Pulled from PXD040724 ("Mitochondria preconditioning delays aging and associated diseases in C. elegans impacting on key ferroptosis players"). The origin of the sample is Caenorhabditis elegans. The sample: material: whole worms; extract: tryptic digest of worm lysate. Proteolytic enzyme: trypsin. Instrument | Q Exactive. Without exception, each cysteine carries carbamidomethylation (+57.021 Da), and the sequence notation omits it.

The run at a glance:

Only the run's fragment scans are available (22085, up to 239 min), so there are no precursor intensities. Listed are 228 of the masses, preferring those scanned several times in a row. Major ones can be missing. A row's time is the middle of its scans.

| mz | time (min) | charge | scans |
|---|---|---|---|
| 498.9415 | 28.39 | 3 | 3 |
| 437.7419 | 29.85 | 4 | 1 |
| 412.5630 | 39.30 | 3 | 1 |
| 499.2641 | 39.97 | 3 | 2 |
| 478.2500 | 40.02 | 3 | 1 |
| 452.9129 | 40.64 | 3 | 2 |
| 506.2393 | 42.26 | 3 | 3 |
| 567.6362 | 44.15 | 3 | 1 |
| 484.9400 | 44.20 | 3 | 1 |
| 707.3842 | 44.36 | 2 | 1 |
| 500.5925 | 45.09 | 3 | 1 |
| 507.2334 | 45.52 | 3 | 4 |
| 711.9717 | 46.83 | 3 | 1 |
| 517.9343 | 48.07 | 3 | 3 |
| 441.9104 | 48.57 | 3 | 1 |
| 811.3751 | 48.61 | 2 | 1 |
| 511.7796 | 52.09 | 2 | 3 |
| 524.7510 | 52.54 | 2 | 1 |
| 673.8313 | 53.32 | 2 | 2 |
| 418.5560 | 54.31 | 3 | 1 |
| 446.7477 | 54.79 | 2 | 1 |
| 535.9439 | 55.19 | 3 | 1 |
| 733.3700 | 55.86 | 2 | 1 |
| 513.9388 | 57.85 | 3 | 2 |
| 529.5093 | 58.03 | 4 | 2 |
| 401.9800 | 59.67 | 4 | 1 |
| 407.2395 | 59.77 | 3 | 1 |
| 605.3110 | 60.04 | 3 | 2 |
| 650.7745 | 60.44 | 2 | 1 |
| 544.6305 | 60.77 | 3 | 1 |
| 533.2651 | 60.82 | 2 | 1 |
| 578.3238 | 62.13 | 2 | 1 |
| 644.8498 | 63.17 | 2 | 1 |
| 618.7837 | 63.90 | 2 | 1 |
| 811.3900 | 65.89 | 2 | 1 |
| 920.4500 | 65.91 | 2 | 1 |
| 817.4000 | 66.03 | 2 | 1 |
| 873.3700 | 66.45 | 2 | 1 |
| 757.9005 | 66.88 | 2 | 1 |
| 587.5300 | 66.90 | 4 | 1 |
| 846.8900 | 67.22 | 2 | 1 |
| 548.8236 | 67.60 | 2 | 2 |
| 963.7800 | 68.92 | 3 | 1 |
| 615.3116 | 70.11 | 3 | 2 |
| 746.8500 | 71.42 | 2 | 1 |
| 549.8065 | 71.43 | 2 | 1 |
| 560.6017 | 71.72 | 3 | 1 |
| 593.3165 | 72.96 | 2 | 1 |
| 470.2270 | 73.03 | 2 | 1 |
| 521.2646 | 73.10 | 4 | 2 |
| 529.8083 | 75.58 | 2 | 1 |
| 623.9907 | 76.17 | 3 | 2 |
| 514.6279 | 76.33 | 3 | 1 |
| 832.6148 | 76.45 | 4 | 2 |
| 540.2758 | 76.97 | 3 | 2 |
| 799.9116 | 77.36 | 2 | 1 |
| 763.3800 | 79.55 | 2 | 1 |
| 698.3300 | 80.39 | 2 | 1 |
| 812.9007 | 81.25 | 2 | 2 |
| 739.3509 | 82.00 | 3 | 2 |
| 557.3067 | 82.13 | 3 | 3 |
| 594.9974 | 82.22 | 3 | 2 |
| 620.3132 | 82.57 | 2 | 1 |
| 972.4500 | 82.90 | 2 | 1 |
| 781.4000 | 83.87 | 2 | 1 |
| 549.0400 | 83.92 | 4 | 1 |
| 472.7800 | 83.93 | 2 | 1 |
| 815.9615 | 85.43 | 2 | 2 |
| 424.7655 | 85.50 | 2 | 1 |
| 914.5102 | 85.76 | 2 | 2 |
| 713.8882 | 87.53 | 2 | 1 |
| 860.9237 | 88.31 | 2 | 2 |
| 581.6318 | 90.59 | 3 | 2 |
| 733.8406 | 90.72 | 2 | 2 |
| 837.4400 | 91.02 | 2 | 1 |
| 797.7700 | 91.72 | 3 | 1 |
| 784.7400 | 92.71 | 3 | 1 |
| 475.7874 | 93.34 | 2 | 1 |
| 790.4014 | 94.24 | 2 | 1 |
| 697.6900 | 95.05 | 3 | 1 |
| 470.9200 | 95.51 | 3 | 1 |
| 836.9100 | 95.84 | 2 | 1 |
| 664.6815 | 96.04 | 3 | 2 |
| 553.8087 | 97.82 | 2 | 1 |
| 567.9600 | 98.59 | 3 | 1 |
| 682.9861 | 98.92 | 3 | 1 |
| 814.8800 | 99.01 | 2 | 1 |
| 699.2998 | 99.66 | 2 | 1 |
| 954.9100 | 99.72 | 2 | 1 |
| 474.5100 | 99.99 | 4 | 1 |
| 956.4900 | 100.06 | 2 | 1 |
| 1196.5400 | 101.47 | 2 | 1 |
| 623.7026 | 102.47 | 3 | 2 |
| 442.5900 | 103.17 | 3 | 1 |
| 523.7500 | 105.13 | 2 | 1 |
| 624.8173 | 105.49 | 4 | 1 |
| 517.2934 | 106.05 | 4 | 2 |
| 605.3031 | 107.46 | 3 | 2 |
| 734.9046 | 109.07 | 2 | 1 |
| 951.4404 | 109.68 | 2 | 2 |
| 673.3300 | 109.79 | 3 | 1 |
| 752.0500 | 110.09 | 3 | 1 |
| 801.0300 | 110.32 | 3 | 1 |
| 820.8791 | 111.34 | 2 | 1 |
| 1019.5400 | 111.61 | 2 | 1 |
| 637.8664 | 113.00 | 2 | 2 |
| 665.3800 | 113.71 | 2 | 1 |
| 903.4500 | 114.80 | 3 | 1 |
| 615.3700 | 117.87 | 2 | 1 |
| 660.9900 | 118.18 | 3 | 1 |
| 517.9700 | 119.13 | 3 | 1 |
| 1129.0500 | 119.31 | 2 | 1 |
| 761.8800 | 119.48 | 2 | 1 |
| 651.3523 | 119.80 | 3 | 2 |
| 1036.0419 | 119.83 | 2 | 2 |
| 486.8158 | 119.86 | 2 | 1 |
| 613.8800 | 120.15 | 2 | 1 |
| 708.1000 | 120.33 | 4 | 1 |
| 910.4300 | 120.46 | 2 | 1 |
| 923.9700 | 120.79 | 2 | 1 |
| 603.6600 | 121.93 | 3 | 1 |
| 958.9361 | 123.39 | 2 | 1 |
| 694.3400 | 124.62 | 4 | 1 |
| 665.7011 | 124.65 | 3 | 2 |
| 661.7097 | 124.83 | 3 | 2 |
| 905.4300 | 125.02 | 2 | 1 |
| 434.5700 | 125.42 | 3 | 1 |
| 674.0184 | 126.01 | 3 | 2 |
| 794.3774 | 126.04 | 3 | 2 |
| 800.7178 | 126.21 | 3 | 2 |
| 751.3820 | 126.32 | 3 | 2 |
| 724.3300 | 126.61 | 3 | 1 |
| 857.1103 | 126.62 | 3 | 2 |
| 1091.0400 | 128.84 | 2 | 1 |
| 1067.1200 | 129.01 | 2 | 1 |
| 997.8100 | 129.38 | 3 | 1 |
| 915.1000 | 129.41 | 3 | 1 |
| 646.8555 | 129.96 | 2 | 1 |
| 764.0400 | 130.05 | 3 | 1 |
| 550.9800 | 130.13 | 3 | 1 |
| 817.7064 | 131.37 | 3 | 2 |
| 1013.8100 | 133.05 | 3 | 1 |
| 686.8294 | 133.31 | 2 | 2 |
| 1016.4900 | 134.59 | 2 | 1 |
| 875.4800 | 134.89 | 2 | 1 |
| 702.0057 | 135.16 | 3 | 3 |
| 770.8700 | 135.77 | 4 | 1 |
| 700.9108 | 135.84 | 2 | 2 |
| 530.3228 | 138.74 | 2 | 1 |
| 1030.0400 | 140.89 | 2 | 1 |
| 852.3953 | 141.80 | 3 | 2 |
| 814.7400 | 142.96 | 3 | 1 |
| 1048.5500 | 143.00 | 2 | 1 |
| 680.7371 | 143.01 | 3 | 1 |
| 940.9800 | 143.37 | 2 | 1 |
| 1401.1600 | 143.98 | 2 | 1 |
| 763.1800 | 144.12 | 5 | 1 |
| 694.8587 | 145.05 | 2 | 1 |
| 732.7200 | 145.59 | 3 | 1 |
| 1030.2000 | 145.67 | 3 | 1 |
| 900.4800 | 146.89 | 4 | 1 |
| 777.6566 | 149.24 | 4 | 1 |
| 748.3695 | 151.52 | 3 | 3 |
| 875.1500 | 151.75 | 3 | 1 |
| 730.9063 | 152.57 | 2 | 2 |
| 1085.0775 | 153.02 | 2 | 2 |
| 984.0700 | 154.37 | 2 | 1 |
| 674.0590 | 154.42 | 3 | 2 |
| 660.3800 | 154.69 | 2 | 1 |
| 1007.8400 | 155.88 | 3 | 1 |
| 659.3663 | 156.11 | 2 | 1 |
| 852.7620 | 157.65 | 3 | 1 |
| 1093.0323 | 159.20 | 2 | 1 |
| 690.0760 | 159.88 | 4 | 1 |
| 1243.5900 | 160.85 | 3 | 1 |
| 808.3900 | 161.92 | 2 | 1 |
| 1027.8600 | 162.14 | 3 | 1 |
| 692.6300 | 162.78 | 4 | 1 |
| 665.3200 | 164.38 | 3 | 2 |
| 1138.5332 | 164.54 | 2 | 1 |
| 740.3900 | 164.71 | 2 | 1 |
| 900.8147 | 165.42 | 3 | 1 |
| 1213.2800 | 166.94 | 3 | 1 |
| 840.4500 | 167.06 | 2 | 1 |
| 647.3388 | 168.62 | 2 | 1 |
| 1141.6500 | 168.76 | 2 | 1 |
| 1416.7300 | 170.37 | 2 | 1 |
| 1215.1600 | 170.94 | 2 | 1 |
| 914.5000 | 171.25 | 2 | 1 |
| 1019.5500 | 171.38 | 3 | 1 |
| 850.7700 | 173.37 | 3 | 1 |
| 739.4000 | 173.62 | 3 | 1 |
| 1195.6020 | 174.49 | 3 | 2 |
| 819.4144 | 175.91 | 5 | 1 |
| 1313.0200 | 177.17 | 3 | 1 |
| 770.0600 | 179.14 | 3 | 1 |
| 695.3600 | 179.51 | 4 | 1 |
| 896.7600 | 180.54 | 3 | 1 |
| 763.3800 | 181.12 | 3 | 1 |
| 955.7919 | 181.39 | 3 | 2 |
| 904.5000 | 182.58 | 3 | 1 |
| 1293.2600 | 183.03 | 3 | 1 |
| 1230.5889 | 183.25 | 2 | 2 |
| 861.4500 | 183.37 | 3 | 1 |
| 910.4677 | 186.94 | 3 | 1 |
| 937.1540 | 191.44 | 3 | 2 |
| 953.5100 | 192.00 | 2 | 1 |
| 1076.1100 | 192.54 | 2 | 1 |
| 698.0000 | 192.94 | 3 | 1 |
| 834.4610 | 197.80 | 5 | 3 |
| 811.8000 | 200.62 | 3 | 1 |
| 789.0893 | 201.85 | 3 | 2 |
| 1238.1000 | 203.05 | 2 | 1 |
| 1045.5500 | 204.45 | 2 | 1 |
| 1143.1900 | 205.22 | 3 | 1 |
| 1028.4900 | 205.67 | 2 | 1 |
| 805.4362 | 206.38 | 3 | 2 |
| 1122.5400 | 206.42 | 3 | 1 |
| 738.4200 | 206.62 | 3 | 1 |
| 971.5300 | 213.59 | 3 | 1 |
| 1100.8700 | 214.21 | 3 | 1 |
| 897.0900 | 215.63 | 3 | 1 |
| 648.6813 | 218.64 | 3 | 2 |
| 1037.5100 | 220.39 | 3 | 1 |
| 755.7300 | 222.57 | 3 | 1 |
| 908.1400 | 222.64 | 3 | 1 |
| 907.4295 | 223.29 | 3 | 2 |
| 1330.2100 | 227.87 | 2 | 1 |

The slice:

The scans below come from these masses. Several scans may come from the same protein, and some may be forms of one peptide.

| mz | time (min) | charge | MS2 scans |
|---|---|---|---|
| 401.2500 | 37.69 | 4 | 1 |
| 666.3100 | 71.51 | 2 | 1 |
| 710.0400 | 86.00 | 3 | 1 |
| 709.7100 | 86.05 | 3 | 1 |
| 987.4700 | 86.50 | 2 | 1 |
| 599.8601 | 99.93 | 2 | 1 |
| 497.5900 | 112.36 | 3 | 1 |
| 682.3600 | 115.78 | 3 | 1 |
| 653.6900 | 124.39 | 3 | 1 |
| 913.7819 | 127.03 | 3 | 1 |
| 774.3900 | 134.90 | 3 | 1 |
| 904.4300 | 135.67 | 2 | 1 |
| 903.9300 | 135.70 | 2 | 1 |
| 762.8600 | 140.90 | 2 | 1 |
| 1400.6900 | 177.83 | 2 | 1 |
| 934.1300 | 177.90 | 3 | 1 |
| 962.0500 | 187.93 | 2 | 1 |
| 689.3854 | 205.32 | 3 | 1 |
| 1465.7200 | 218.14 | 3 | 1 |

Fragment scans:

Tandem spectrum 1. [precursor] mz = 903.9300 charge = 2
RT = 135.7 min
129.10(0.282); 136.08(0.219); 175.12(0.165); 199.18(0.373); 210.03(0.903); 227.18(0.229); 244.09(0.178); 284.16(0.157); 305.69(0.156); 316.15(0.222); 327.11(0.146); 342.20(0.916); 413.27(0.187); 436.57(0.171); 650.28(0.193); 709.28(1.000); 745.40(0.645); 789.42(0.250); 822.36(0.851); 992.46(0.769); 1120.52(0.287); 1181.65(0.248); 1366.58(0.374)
What each peak is: y6 (709.28); b3 (342.20); y7 (822.36); y9 (992.46); y12 (1366.58); a2 (199.18); y10 (1120.52); b2 (227.18); DQ internal (244.09); y1 (175.12)
Putative peptide: LIDVMDQGLIGMEGCR 0.99
Protein: ATP-dependent RNA helicase laf-1 (laf-1, D0PV95)

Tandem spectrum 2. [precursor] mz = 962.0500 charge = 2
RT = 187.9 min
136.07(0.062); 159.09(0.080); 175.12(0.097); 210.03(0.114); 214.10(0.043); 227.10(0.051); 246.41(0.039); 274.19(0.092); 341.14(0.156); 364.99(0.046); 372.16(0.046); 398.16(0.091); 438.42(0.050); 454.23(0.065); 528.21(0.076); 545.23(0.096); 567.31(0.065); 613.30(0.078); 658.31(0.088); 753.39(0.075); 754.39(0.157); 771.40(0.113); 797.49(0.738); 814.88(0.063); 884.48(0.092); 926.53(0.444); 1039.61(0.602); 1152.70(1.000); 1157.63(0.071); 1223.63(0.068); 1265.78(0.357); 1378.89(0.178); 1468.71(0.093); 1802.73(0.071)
What each peak is: y10 (1152.70); y7 (797.49); y9 (1039.61); y8 (926.53); y11 (1265.78); PNE internal (341.14); b7 (771.40); y1 (175.12); b5 (545.23); y2 (274.19); b8 (884.48); b6 (658.31); b5-NH3 (528.21); b7-H2O (753.39); PNEL internal (454.23); EP internal (227.10)
Putative peptide: FGPNELILLEPALLEVR 0.99
Protein: Uncharacterized protein R05D3.9 (R05D3.9/R05D3.10, P34542)

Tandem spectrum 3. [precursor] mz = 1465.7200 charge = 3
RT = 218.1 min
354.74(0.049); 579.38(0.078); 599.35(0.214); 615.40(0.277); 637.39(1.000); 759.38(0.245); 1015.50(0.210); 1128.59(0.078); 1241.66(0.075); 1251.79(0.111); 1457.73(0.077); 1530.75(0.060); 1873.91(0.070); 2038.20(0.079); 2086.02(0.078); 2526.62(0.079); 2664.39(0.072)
What each peak is: y6 (759.38); y5 (599.35); y8 (1015.50); y9 (1128.59); y12 (1457.73); y10 (1241.66); y16 (1873.91)
Putative peptide: FLGPEIFFHPEFCNPEFTTPISDTIDTLIQQCPIDVR picked at isotope +1 0.55; or FLGPEIFFHPEFCN(deam)PEFTTPISDTIDTLIQQCPIDVR 0.05
Protein: Actin-related protein 3 (arx-1, Q9N4I0), if the peptide is right

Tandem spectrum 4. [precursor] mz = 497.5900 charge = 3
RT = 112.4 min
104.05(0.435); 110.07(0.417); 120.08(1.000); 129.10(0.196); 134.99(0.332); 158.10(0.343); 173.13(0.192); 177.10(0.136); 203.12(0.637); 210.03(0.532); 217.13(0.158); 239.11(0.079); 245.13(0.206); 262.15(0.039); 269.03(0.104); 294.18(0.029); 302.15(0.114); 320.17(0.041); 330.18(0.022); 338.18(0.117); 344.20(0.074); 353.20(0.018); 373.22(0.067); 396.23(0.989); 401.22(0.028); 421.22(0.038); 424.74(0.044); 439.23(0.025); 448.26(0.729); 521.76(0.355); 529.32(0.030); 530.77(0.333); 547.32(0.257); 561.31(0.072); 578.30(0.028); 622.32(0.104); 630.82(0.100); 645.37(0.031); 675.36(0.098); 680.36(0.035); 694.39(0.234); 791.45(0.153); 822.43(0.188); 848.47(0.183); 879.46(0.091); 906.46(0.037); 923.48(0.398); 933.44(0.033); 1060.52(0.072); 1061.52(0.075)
What each peak is: Imm-F (120.08); a2 (203.12); Imm-M (104.05); Imm-H (110.07); y7 (923.48); y8-H2O^2+ (521.76); y8^2+ (530.77); y2-NH3 (245.13); y6 (822.43); y5^2+ (338.18); y10-NH3^2+ (622.32); y10^2+ (630.82); y5 (675.36); HT internal (239.11); y8 isotope (1061.52); y8 (1060.52); y4 (561.31); y2 (262.15); y7-NH3 (906.46); y11^2+ (680.36); y9-H2O^2+ (578.30); SLHT internal (439.23)
Putative peptide: MVSLHTFNLWSR 0.99
Protein: Uncharacterized protein R05D3.9 (R05D3.9/R05D3.10, P34542)

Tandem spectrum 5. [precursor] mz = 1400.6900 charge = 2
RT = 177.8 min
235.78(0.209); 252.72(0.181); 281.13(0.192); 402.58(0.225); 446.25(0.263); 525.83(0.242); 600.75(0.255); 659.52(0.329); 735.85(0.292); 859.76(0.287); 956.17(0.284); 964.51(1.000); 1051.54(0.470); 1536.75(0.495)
What each peak is: y9 (964.51); y15 (1536.75); y10 (1051.54)
Putative peptide: VGAGIDDLDFFIGDEALSPAATNYTVK picked at isotope +1 0.60
Protein: Actin-related protein 3 (arx-1, Q9N4I0), if the peptide is right

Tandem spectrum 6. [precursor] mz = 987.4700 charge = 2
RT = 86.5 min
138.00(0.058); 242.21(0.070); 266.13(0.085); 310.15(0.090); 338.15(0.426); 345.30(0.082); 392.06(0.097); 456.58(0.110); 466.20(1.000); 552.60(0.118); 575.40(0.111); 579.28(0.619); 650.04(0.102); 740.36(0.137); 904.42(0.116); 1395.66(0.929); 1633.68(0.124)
What each peak is: b4 (466.20); y13 (1395.66); b5 (579.28); b3 (338.15); y7 (740.36); a3 (310.15); HQ internal (266.13)
Putative peptide: (ac)-SAHQLPACVIDNGTGYTK 0.60
Protein: Actin-related protein 3 (arx-1, Q9N4I0), if the peptide is right

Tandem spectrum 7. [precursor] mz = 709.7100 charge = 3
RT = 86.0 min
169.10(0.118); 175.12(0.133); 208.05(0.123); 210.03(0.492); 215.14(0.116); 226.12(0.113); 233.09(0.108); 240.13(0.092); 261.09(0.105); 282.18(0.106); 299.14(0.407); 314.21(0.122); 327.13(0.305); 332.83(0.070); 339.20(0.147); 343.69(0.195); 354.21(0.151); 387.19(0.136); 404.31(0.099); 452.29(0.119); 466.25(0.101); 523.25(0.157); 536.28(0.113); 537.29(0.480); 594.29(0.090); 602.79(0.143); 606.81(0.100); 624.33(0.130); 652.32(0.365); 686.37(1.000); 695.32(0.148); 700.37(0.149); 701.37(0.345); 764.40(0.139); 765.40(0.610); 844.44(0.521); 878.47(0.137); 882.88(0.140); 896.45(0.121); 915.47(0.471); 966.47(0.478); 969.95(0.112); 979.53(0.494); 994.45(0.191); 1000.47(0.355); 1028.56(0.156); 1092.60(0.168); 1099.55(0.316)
What each peak is: y6 (686.37); y8 (844.44); y9 (915.47); b9 (1000.47); b10 (1099.55); y6^2+ (343.69); y10 (1028.56); PQK internal (354.21); b4 (387.19); PAI internal (282.18); b11^2+ (606.81); APA internal (240.13)
Putative peptide: GLESMPQKEVIASAPAIEEK 0.90
Protein: NADH dehydrogenase [ubiquinone] 1 beta subcomplex subunit 6 (ndub-6, Q23597)

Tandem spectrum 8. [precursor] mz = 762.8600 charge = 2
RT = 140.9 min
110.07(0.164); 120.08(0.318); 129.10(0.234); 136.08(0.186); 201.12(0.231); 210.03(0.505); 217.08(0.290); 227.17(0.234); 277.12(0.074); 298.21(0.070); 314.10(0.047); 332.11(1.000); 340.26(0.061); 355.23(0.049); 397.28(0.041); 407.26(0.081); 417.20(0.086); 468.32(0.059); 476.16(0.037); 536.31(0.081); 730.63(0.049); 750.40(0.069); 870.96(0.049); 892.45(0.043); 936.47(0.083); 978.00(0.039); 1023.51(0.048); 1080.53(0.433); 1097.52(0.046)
What each peak is: b3 (332.11); y9 (1080.53); Imm-F (120.08); b2 (217.08); y1-H2O (129.10); y3 (407.26); y4 (536.31); EF internal (277.12); y6 (750.40); y8 (1023.51); b3-H2O (314.10)
Putative peptide: TDDIGSWDVEFLK 0.99
Protein: Skp1-related protein (skr-1, G5ECU1)

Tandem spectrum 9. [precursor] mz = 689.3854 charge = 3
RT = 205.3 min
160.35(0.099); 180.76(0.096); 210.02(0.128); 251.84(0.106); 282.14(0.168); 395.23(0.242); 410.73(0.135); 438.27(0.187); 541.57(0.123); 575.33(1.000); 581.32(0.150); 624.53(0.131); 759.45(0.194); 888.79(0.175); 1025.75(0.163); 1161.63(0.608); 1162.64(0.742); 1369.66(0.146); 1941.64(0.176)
What each peak is: y5 (575.33); y11 isotope (1162.64); y11 (1161.63); b4 (395.23); y7 (759.45); b3 (282.14); y11^2+ (581.32)
Putative peptide: (ac)-AAPILNPSVPGTFALPFGVR 0.90
Protein: Galectin (lec-9, G5EC10)

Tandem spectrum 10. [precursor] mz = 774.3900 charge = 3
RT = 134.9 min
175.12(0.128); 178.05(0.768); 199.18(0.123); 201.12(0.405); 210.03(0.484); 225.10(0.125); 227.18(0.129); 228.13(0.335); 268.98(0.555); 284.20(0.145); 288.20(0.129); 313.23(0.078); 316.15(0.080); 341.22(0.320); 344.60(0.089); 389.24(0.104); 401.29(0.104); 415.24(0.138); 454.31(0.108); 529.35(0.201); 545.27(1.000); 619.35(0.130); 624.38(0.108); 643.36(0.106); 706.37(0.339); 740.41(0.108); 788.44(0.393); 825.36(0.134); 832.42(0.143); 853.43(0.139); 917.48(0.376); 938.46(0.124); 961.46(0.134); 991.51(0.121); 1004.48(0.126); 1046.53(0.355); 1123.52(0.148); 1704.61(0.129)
What each peak is: b14^2+ (706.37); b3 (284.20); y7 (853.43); y2 (288.20); b2 (227.18); y1 (175.12); a2 (199.18); y3 (401.29)
Putative peptide: ILGNGDSARDDLIAGM(ox)SSMILR 0.80; or ILGNGDSARDDLIAGMSSM(ox)ILR 0.10
Protein: MIF4G domain-containing protein (CELE_F59A3.12, P91357)
Probably co-isolated: IINLAQDSGFSQEECVQLLR [z=3] - b3 (341.22); b4 (454.31); y4 (529.35); y6 (788.44); y8 (1046.53)

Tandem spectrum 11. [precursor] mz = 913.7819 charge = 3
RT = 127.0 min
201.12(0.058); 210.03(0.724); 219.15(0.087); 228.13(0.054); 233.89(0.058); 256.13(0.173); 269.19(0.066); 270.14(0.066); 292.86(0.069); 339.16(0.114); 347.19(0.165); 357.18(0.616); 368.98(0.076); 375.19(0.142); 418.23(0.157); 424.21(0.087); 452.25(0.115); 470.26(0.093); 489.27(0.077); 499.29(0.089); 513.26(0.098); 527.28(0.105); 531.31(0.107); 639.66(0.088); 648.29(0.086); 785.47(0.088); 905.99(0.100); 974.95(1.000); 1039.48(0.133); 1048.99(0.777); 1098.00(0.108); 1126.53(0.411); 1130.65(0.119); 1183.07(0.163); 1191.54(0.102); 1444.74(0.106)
What each peak is: y17^2+ (974.95); b4-H2O (357.18); y20^2+ (1126.53); b3-H2O (256.13); y3 (347.19); y21^2+ (1183.07); y4 (418.23); b4 (375.19); y18-H2O^2+ (1039.48); y5 (531.31); b6-H2O (527.28); b5-H2O (470.26); VT internal (201.12)
Putative peptide: SSVTIGVFPSDQDTSFQHFQIAAEK 0.90
Protein: Uncharacterized protein R05D3.9 (R05D3.9/R05D3.10, P34542)

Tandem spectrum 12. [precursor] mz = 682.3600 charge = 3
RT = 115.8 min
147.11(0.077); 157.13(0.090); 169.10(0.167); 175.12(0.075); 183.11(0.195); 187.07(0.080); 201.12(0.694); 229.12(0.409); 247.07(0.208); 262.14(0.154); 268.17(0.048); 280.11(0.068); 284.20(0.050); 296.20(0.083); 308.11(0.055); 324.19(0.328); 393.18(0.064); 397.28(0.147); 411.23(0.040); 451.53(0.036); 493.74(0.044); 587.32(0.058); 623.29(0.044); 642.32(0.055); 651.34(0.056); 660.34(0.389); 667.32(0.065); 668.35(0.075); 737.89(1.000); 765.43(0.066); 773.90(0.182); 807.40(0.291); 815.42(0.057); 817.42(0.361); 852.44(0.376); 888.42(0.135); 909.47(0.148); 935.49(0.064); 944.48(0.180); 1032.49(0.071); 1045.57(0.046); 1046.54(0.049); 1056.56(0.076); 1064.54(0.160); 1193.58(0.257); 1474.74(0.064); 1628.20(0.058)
What each peak is: y13^2+ (737.89); a2 (201.12); b2 (229.12); y6 (660.34); y16^2+ (852.44); b3-H2O (324.19); y7 (807.40); y10 (1193.58); MD internal (247.07); AP internal (169.10); y9 (1064.54); y2 (262.14); y1 (147.11); b7 (668.35); y13 (1474.74); y3 (393.18); y8 (935.49); y6-H2O (642.32); VIA internal (284.20); y9-H2O (1046.54); PAIE internal (411.23)
Putative peptide: EVIASAPAIEEKFPGLMDK 0.99
Protein: NADH dehydrogenase [ubiquinone] 1 beta subcomplex subunit 6 (ndub-6, Q23597)

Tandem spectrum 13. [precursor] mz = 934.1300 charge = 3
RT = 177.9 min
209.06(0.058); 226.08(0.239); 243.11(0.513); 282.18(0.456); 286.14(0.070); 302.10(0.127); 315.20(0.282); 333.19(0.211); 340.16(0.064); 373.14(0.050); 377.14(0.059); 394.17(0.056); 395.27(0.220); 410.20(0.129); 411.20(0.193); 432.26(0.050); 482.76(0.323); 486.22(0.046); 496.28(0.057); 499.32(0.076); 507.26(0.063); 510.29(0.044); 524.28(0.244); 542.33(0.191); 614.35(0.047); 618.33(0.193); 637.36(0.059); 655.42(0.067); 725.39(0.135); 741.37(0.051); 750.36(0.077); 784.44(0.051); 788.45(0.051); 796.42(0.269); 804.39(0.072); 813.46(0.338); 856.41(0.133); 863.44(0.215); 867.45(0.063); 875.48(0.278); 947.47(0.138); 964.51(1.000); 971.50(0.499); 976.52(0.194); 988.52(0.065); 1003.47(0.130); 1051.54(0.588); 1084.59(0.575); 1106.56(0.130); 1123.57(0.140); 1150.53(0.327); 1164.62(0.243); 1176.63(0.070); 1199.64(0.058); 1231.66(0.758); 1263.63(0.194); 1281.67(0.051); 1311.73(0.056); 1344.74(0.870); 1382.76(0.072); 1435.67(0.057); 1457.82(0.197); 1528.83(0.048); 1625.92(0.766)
What each peak is: y9 (964.51); y10 (1051.54); b11 (1150.53); y9^2+ (482.76); y7 (796.42); y11 (1164.62); b12 (1263.63); y12^2+ (618.33); y9-NH3 (947.47); y6 (725.39); b9 (856.41); b10 (1003.47); GDE internal (302.10); GID internal (286.14); y8 (867.45); b14 (1435.67); b8 (741.37); GDEA internal (373.14); y4 (510.29)
Putative peptide: VGAGIDDLDFFIGDEALSPAATNYTVK picked at isotope +1 0.99
Protein: Actin-related protein 3 (arx-1, Q9N4I0)

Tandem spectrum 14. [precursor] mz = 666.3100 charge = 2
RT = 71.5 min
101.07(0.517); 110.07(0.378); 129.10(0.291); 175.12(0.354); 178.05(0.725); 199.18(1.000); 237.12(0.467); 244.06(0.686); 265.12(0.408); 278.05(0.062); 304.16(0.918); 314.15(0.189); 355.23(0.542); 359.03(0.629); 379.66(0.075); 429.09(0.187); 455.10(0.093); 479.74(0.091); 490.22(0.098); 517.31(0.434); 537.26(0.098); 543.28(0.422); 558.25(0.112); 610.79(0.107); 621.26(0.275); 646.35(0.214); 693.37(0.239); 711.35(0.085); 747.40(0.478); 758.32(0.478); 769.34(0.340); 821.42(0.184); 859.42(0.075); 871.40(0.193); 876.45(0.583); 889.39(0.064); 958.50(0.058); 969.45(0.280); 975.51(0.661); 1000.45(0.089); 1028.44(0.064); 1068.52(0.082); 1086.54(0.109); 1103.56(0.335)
What each peak is: y2 (304.16); y6 (758.32); Imm-H (110.07); y1 (175.12); y5 (621.26); y7 (871.40); b3-H2O (314.15); y4 (490.22); y8 (1000.45); b6 (711.35); y6^2+ (379.66); b9 (1028.44)
Putative peptide: MSLELHMADER 0.99
Protein: NADH dehydrogenase [ubiquinone] 1 beta subcomplex subunit 6 (ndub-6, Q23597)
Probably co-isolated: LIQVETEGTIAR [z=2] - b3 (355.23); y5 (517.31); y6 (646.35); y7 (747.40); y9 (975.51); y10 (1103.56)

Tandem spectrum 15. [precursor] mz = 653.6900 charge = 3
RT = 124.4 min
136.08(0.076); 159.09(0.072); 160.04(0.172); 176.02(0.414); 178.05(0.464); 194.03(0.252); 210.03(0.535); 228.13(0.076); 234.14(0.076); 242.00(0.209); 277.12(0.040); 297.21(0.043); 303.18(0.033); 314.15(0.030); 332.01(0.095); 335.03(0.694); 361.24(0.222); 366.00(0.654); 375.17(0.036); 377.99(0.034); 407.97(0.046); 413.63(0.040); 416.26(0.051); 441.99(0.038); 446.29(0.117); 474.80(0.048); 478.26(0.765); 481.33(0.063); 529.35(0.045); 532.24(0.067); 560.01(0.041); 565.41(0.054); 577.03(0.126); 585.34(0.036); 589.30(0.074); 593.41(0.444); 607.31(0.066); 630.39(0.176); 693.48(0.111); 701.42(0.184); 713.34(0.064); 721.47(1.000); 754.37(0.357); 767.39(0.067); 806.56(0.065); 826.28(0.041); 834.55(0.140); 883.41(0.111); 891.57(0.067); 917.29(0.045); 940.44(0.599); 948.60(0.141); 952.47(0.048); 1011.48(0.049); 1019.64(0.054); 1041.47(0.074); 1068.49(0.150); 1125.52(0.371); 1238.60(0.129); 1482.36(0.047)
What each peak is: b6 (721.47); y4 (478.26); y8 (940.44); b5 (593.41); y11 (1125.52); y6 (754.37); b6^2+ (361.24); y10 (1068.49); b9 (948.60); b7 (834.55); y12 (1238.60); b8^2+ (446.29); y7 (883.41); IGG internal (228.13); y2 (234.14); y5-H2O (589.30); b8 (891.57); y5 (607.31); a7 (806.56); a5 (565.41); b10 (1019.64); y9 (1011.48); b9^2+ (474.80); b5^2+ (297.21); EF internal (277.12)
Putative peptide: RPILIQIGGAGEFEPFSK 0.90
Protein: Uncharacterized protein R05D3.9 (R05D3.9/R05D3.10, P34542)

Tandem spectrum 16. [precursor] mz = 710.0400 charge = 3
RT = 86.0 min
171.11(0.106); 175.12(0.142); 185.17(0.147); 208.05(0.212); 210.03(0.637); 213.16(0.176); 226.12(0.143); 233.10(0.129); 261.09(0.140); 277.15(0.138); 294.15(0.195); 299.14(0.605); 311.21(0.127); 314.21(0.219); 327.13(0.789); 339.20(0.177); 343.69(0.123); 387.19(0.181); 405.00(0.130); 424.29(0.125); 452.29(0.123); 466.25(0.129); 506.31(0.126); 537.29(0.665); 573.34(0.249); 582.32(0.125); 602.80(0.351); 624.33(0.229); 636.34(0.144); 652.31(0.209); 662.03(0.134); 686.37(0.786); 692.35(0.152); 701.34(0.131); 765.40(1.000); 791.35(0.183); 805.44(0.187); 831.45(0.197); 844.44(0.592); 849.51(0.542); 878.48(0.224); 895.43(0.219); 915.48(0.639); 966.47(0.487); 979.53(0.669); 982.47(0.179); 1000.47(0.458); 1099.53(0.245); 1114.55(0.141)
What each peak is: y6 (686.37); y9 (915.48); y8 (844.44); b9 (1000.47); b10 (1099.53); y15^2+ (805.44); b4 (387.19); b9-H2O (982.47); PQKEV internal (582.32); y6^2+ (343.69); b2 (171.11)
Putative peptide: GLESMPQKEVIASAPAIEEK picked at isotope +1 0.90
Protein: NADH dehydrogenase [ubiquinone] 1 beta subcomplex subunit 6 (ndub-6, Q23597)

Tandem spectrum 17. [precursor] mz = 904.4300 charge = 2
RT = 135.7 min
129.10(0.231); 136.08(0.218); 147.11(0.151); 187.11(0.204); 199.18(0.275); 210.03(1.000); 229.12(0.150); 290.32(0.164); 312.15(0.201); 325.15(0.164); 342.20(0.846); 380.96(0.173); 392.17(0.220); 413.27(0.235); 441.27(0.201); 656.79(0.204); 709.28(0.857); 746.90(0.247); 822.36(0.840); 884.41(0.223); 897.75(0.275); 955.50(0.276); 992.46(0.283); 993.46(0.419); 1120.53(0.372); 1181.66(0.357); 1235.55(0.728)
What each peak is: y6 (709.28); b3 (342.20); y7 (822.36); y11 (1235.55); y9 isotope (993.46); y10 (1120.53); y9 (992.46); a2 (199.18); a4 (413.27); y3 (392.17); b4 (441.27); ID internal (229.12)
Putative peptide: LIDVMDQGLIGMEGCR picked at isotope +1 0.99
Protein: ATP-dependent RNA helicase laf-1 (laf-1, D0PV95)

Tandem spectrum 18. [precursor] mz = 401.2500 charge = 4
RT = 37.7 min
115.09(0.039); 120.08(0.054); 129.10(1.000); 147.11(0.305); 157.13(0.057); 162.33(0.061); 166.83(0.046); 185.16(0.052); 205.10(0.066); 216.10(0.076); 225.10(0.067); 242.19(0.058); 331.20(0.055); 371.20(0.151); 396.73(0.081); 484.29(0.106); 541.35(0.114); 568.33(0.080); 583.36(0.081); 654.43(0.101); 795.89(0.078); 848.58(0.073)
What each peak is: y1-H2O (129.10); y1 (147.11); y3 (371.20); y4 (484.29); y5 (583.36); y10^2+ (568.33); b2 (242.19)
Putative peptide: LKPKPIDVQVISHK 0.90
Protein: Actin-related protein 3 (arx-1, Q9N4I0)

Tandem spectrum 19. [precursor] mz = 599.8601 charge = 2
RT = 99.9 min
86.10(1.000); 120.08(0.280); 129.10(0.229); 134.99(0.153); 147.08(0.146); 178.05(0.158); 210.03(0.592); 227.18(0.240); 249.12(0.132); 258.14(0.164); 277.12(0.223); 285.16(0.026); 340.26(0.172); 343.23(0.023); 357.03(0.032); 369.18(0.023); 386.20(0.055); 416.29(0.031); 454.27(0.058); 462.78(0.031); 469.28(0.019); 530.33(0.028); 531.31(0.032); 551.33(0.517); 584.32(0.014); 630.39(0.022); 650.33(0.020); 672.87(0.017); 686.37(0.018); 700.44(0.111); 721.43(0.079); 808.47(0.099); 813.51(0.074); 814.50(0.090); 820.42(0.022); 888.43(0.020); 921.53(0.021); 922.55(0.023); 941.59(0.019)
What each peak is: Imm-L/I (86.10); y1-H2O (129.10); b3 (258.14); y7 (700.44); y8 (813.51); b4 (386.20); y4 (416.29); y9-NH3^2+ (462.78); y5 (530.33); AVN internal (285.16); b4-NH3 (369.18); y9 (941.59)
Putative peptide: SGLQIAVNGLVK 0.90
Protein: Galectin (lec-9, G5EC10)

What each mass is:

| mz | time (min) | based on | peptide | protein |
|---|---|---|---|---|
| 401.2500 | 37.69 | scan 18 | LKPKPIDVQVISHK | arx-1 |
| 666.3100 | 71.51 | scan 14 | MSLELHMADER | ndub-6 |
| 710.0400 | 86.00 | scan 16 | GLESMPQKEVIASAPAIEEK picked at isotope +1 | ndub-6 |
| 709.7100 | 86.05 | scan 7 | GLESMPQKEVIASAPAIEEK | ndub-6 |
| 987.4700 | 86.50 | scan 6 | (ac)-SAHQLPACVIDNGTGYTK (uncertain) | arx-1, if the peptide is right |
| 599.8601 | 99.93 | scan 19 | SGLQIAVNGLVK | lec-9 |
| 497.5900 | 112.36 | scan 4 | MVSLHTFNLWSR | R05D3.9/R05D3.10 |
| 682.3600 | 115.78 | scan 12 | EVIASAPAIEEKFPGLMDK | ndub-6 |
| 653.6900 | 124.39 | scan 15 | RPILIQIGGAGEFEPFSK | R05D3.9/R05D3.10 |
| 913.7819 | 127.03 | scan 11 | SSVTIGVFPSDQDTSFQHFQIAAEK | R05D3.9/R05D3.10 |
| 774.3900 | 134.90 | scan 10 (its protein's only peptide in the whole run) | ILGNGDSARDDLIAGM(ox)SSMILR (site uncertain) | MIF4G domain-containing protein (P91357) (rests on one peptide) |
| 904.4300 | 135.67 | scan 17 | LIDVMDQGLIGMEGCR picked at isotope +1 | laf-1 |
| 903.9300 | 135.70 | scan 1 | LIDVMDQGLIGMEGCR | laf-1 |
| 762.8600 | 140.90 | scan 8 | TDDIGSWDVEFLK | skr-1 |
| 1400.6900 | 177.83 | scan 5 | VGAGIDDLDFFIGDEALSPAATNYTVK picked at isotope +1 (uncertain) | arx-1, if the peptide is right |
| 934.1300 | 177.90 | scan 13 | VGAGIDDLDFFIGDEALSPAATNYTVK picked at isotope +1 | arx-1 |
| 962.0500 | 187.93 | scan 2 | FGPNELILLEPALLEVR | R05D3.9/R05D3.10 |
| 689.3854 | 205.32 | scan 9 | (ac)-AAPILNPSVPGTFALPFGVR | lec-9 |
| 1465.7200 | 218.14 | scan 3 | FLGPEIFFHPEFCNPEFTTPISDTIDTLIQQCPIDVR picked at isotope +1 (uncertain) | arx-1, if the peptide is right |

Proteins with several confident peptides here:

- Scans 2, 4, 11 and 15: 4 peptides of Uncharacterized protein R05D3.9 (R05D3.9/R05D3.10, P34542). These scans cover residues 225-241, 282-293, 385-409 and 480-497 of its 646 residues.
- Scans 7, 12, 14 and 16: 3 peptides of NADH dehydrogenase [ubiquinone] 1 beta subcomplex subunit 6 (ndub-6, Q23597). These scans cover residues 41-51 and 153-179 of its 210 residues.
- Scans 9 and 19: 2 peptides of Galectin (lec-9, G5EC10). These scans cover residues 2-33 of its 140 residues.
- Scans 13 and 18: 2 peptides of Actin-related protein 3 (arx-1, Q9N4I0). These scans cover residues 56-82 and 365-378 of its 425 residues. Scans 3, 5 and 6 may belong here too.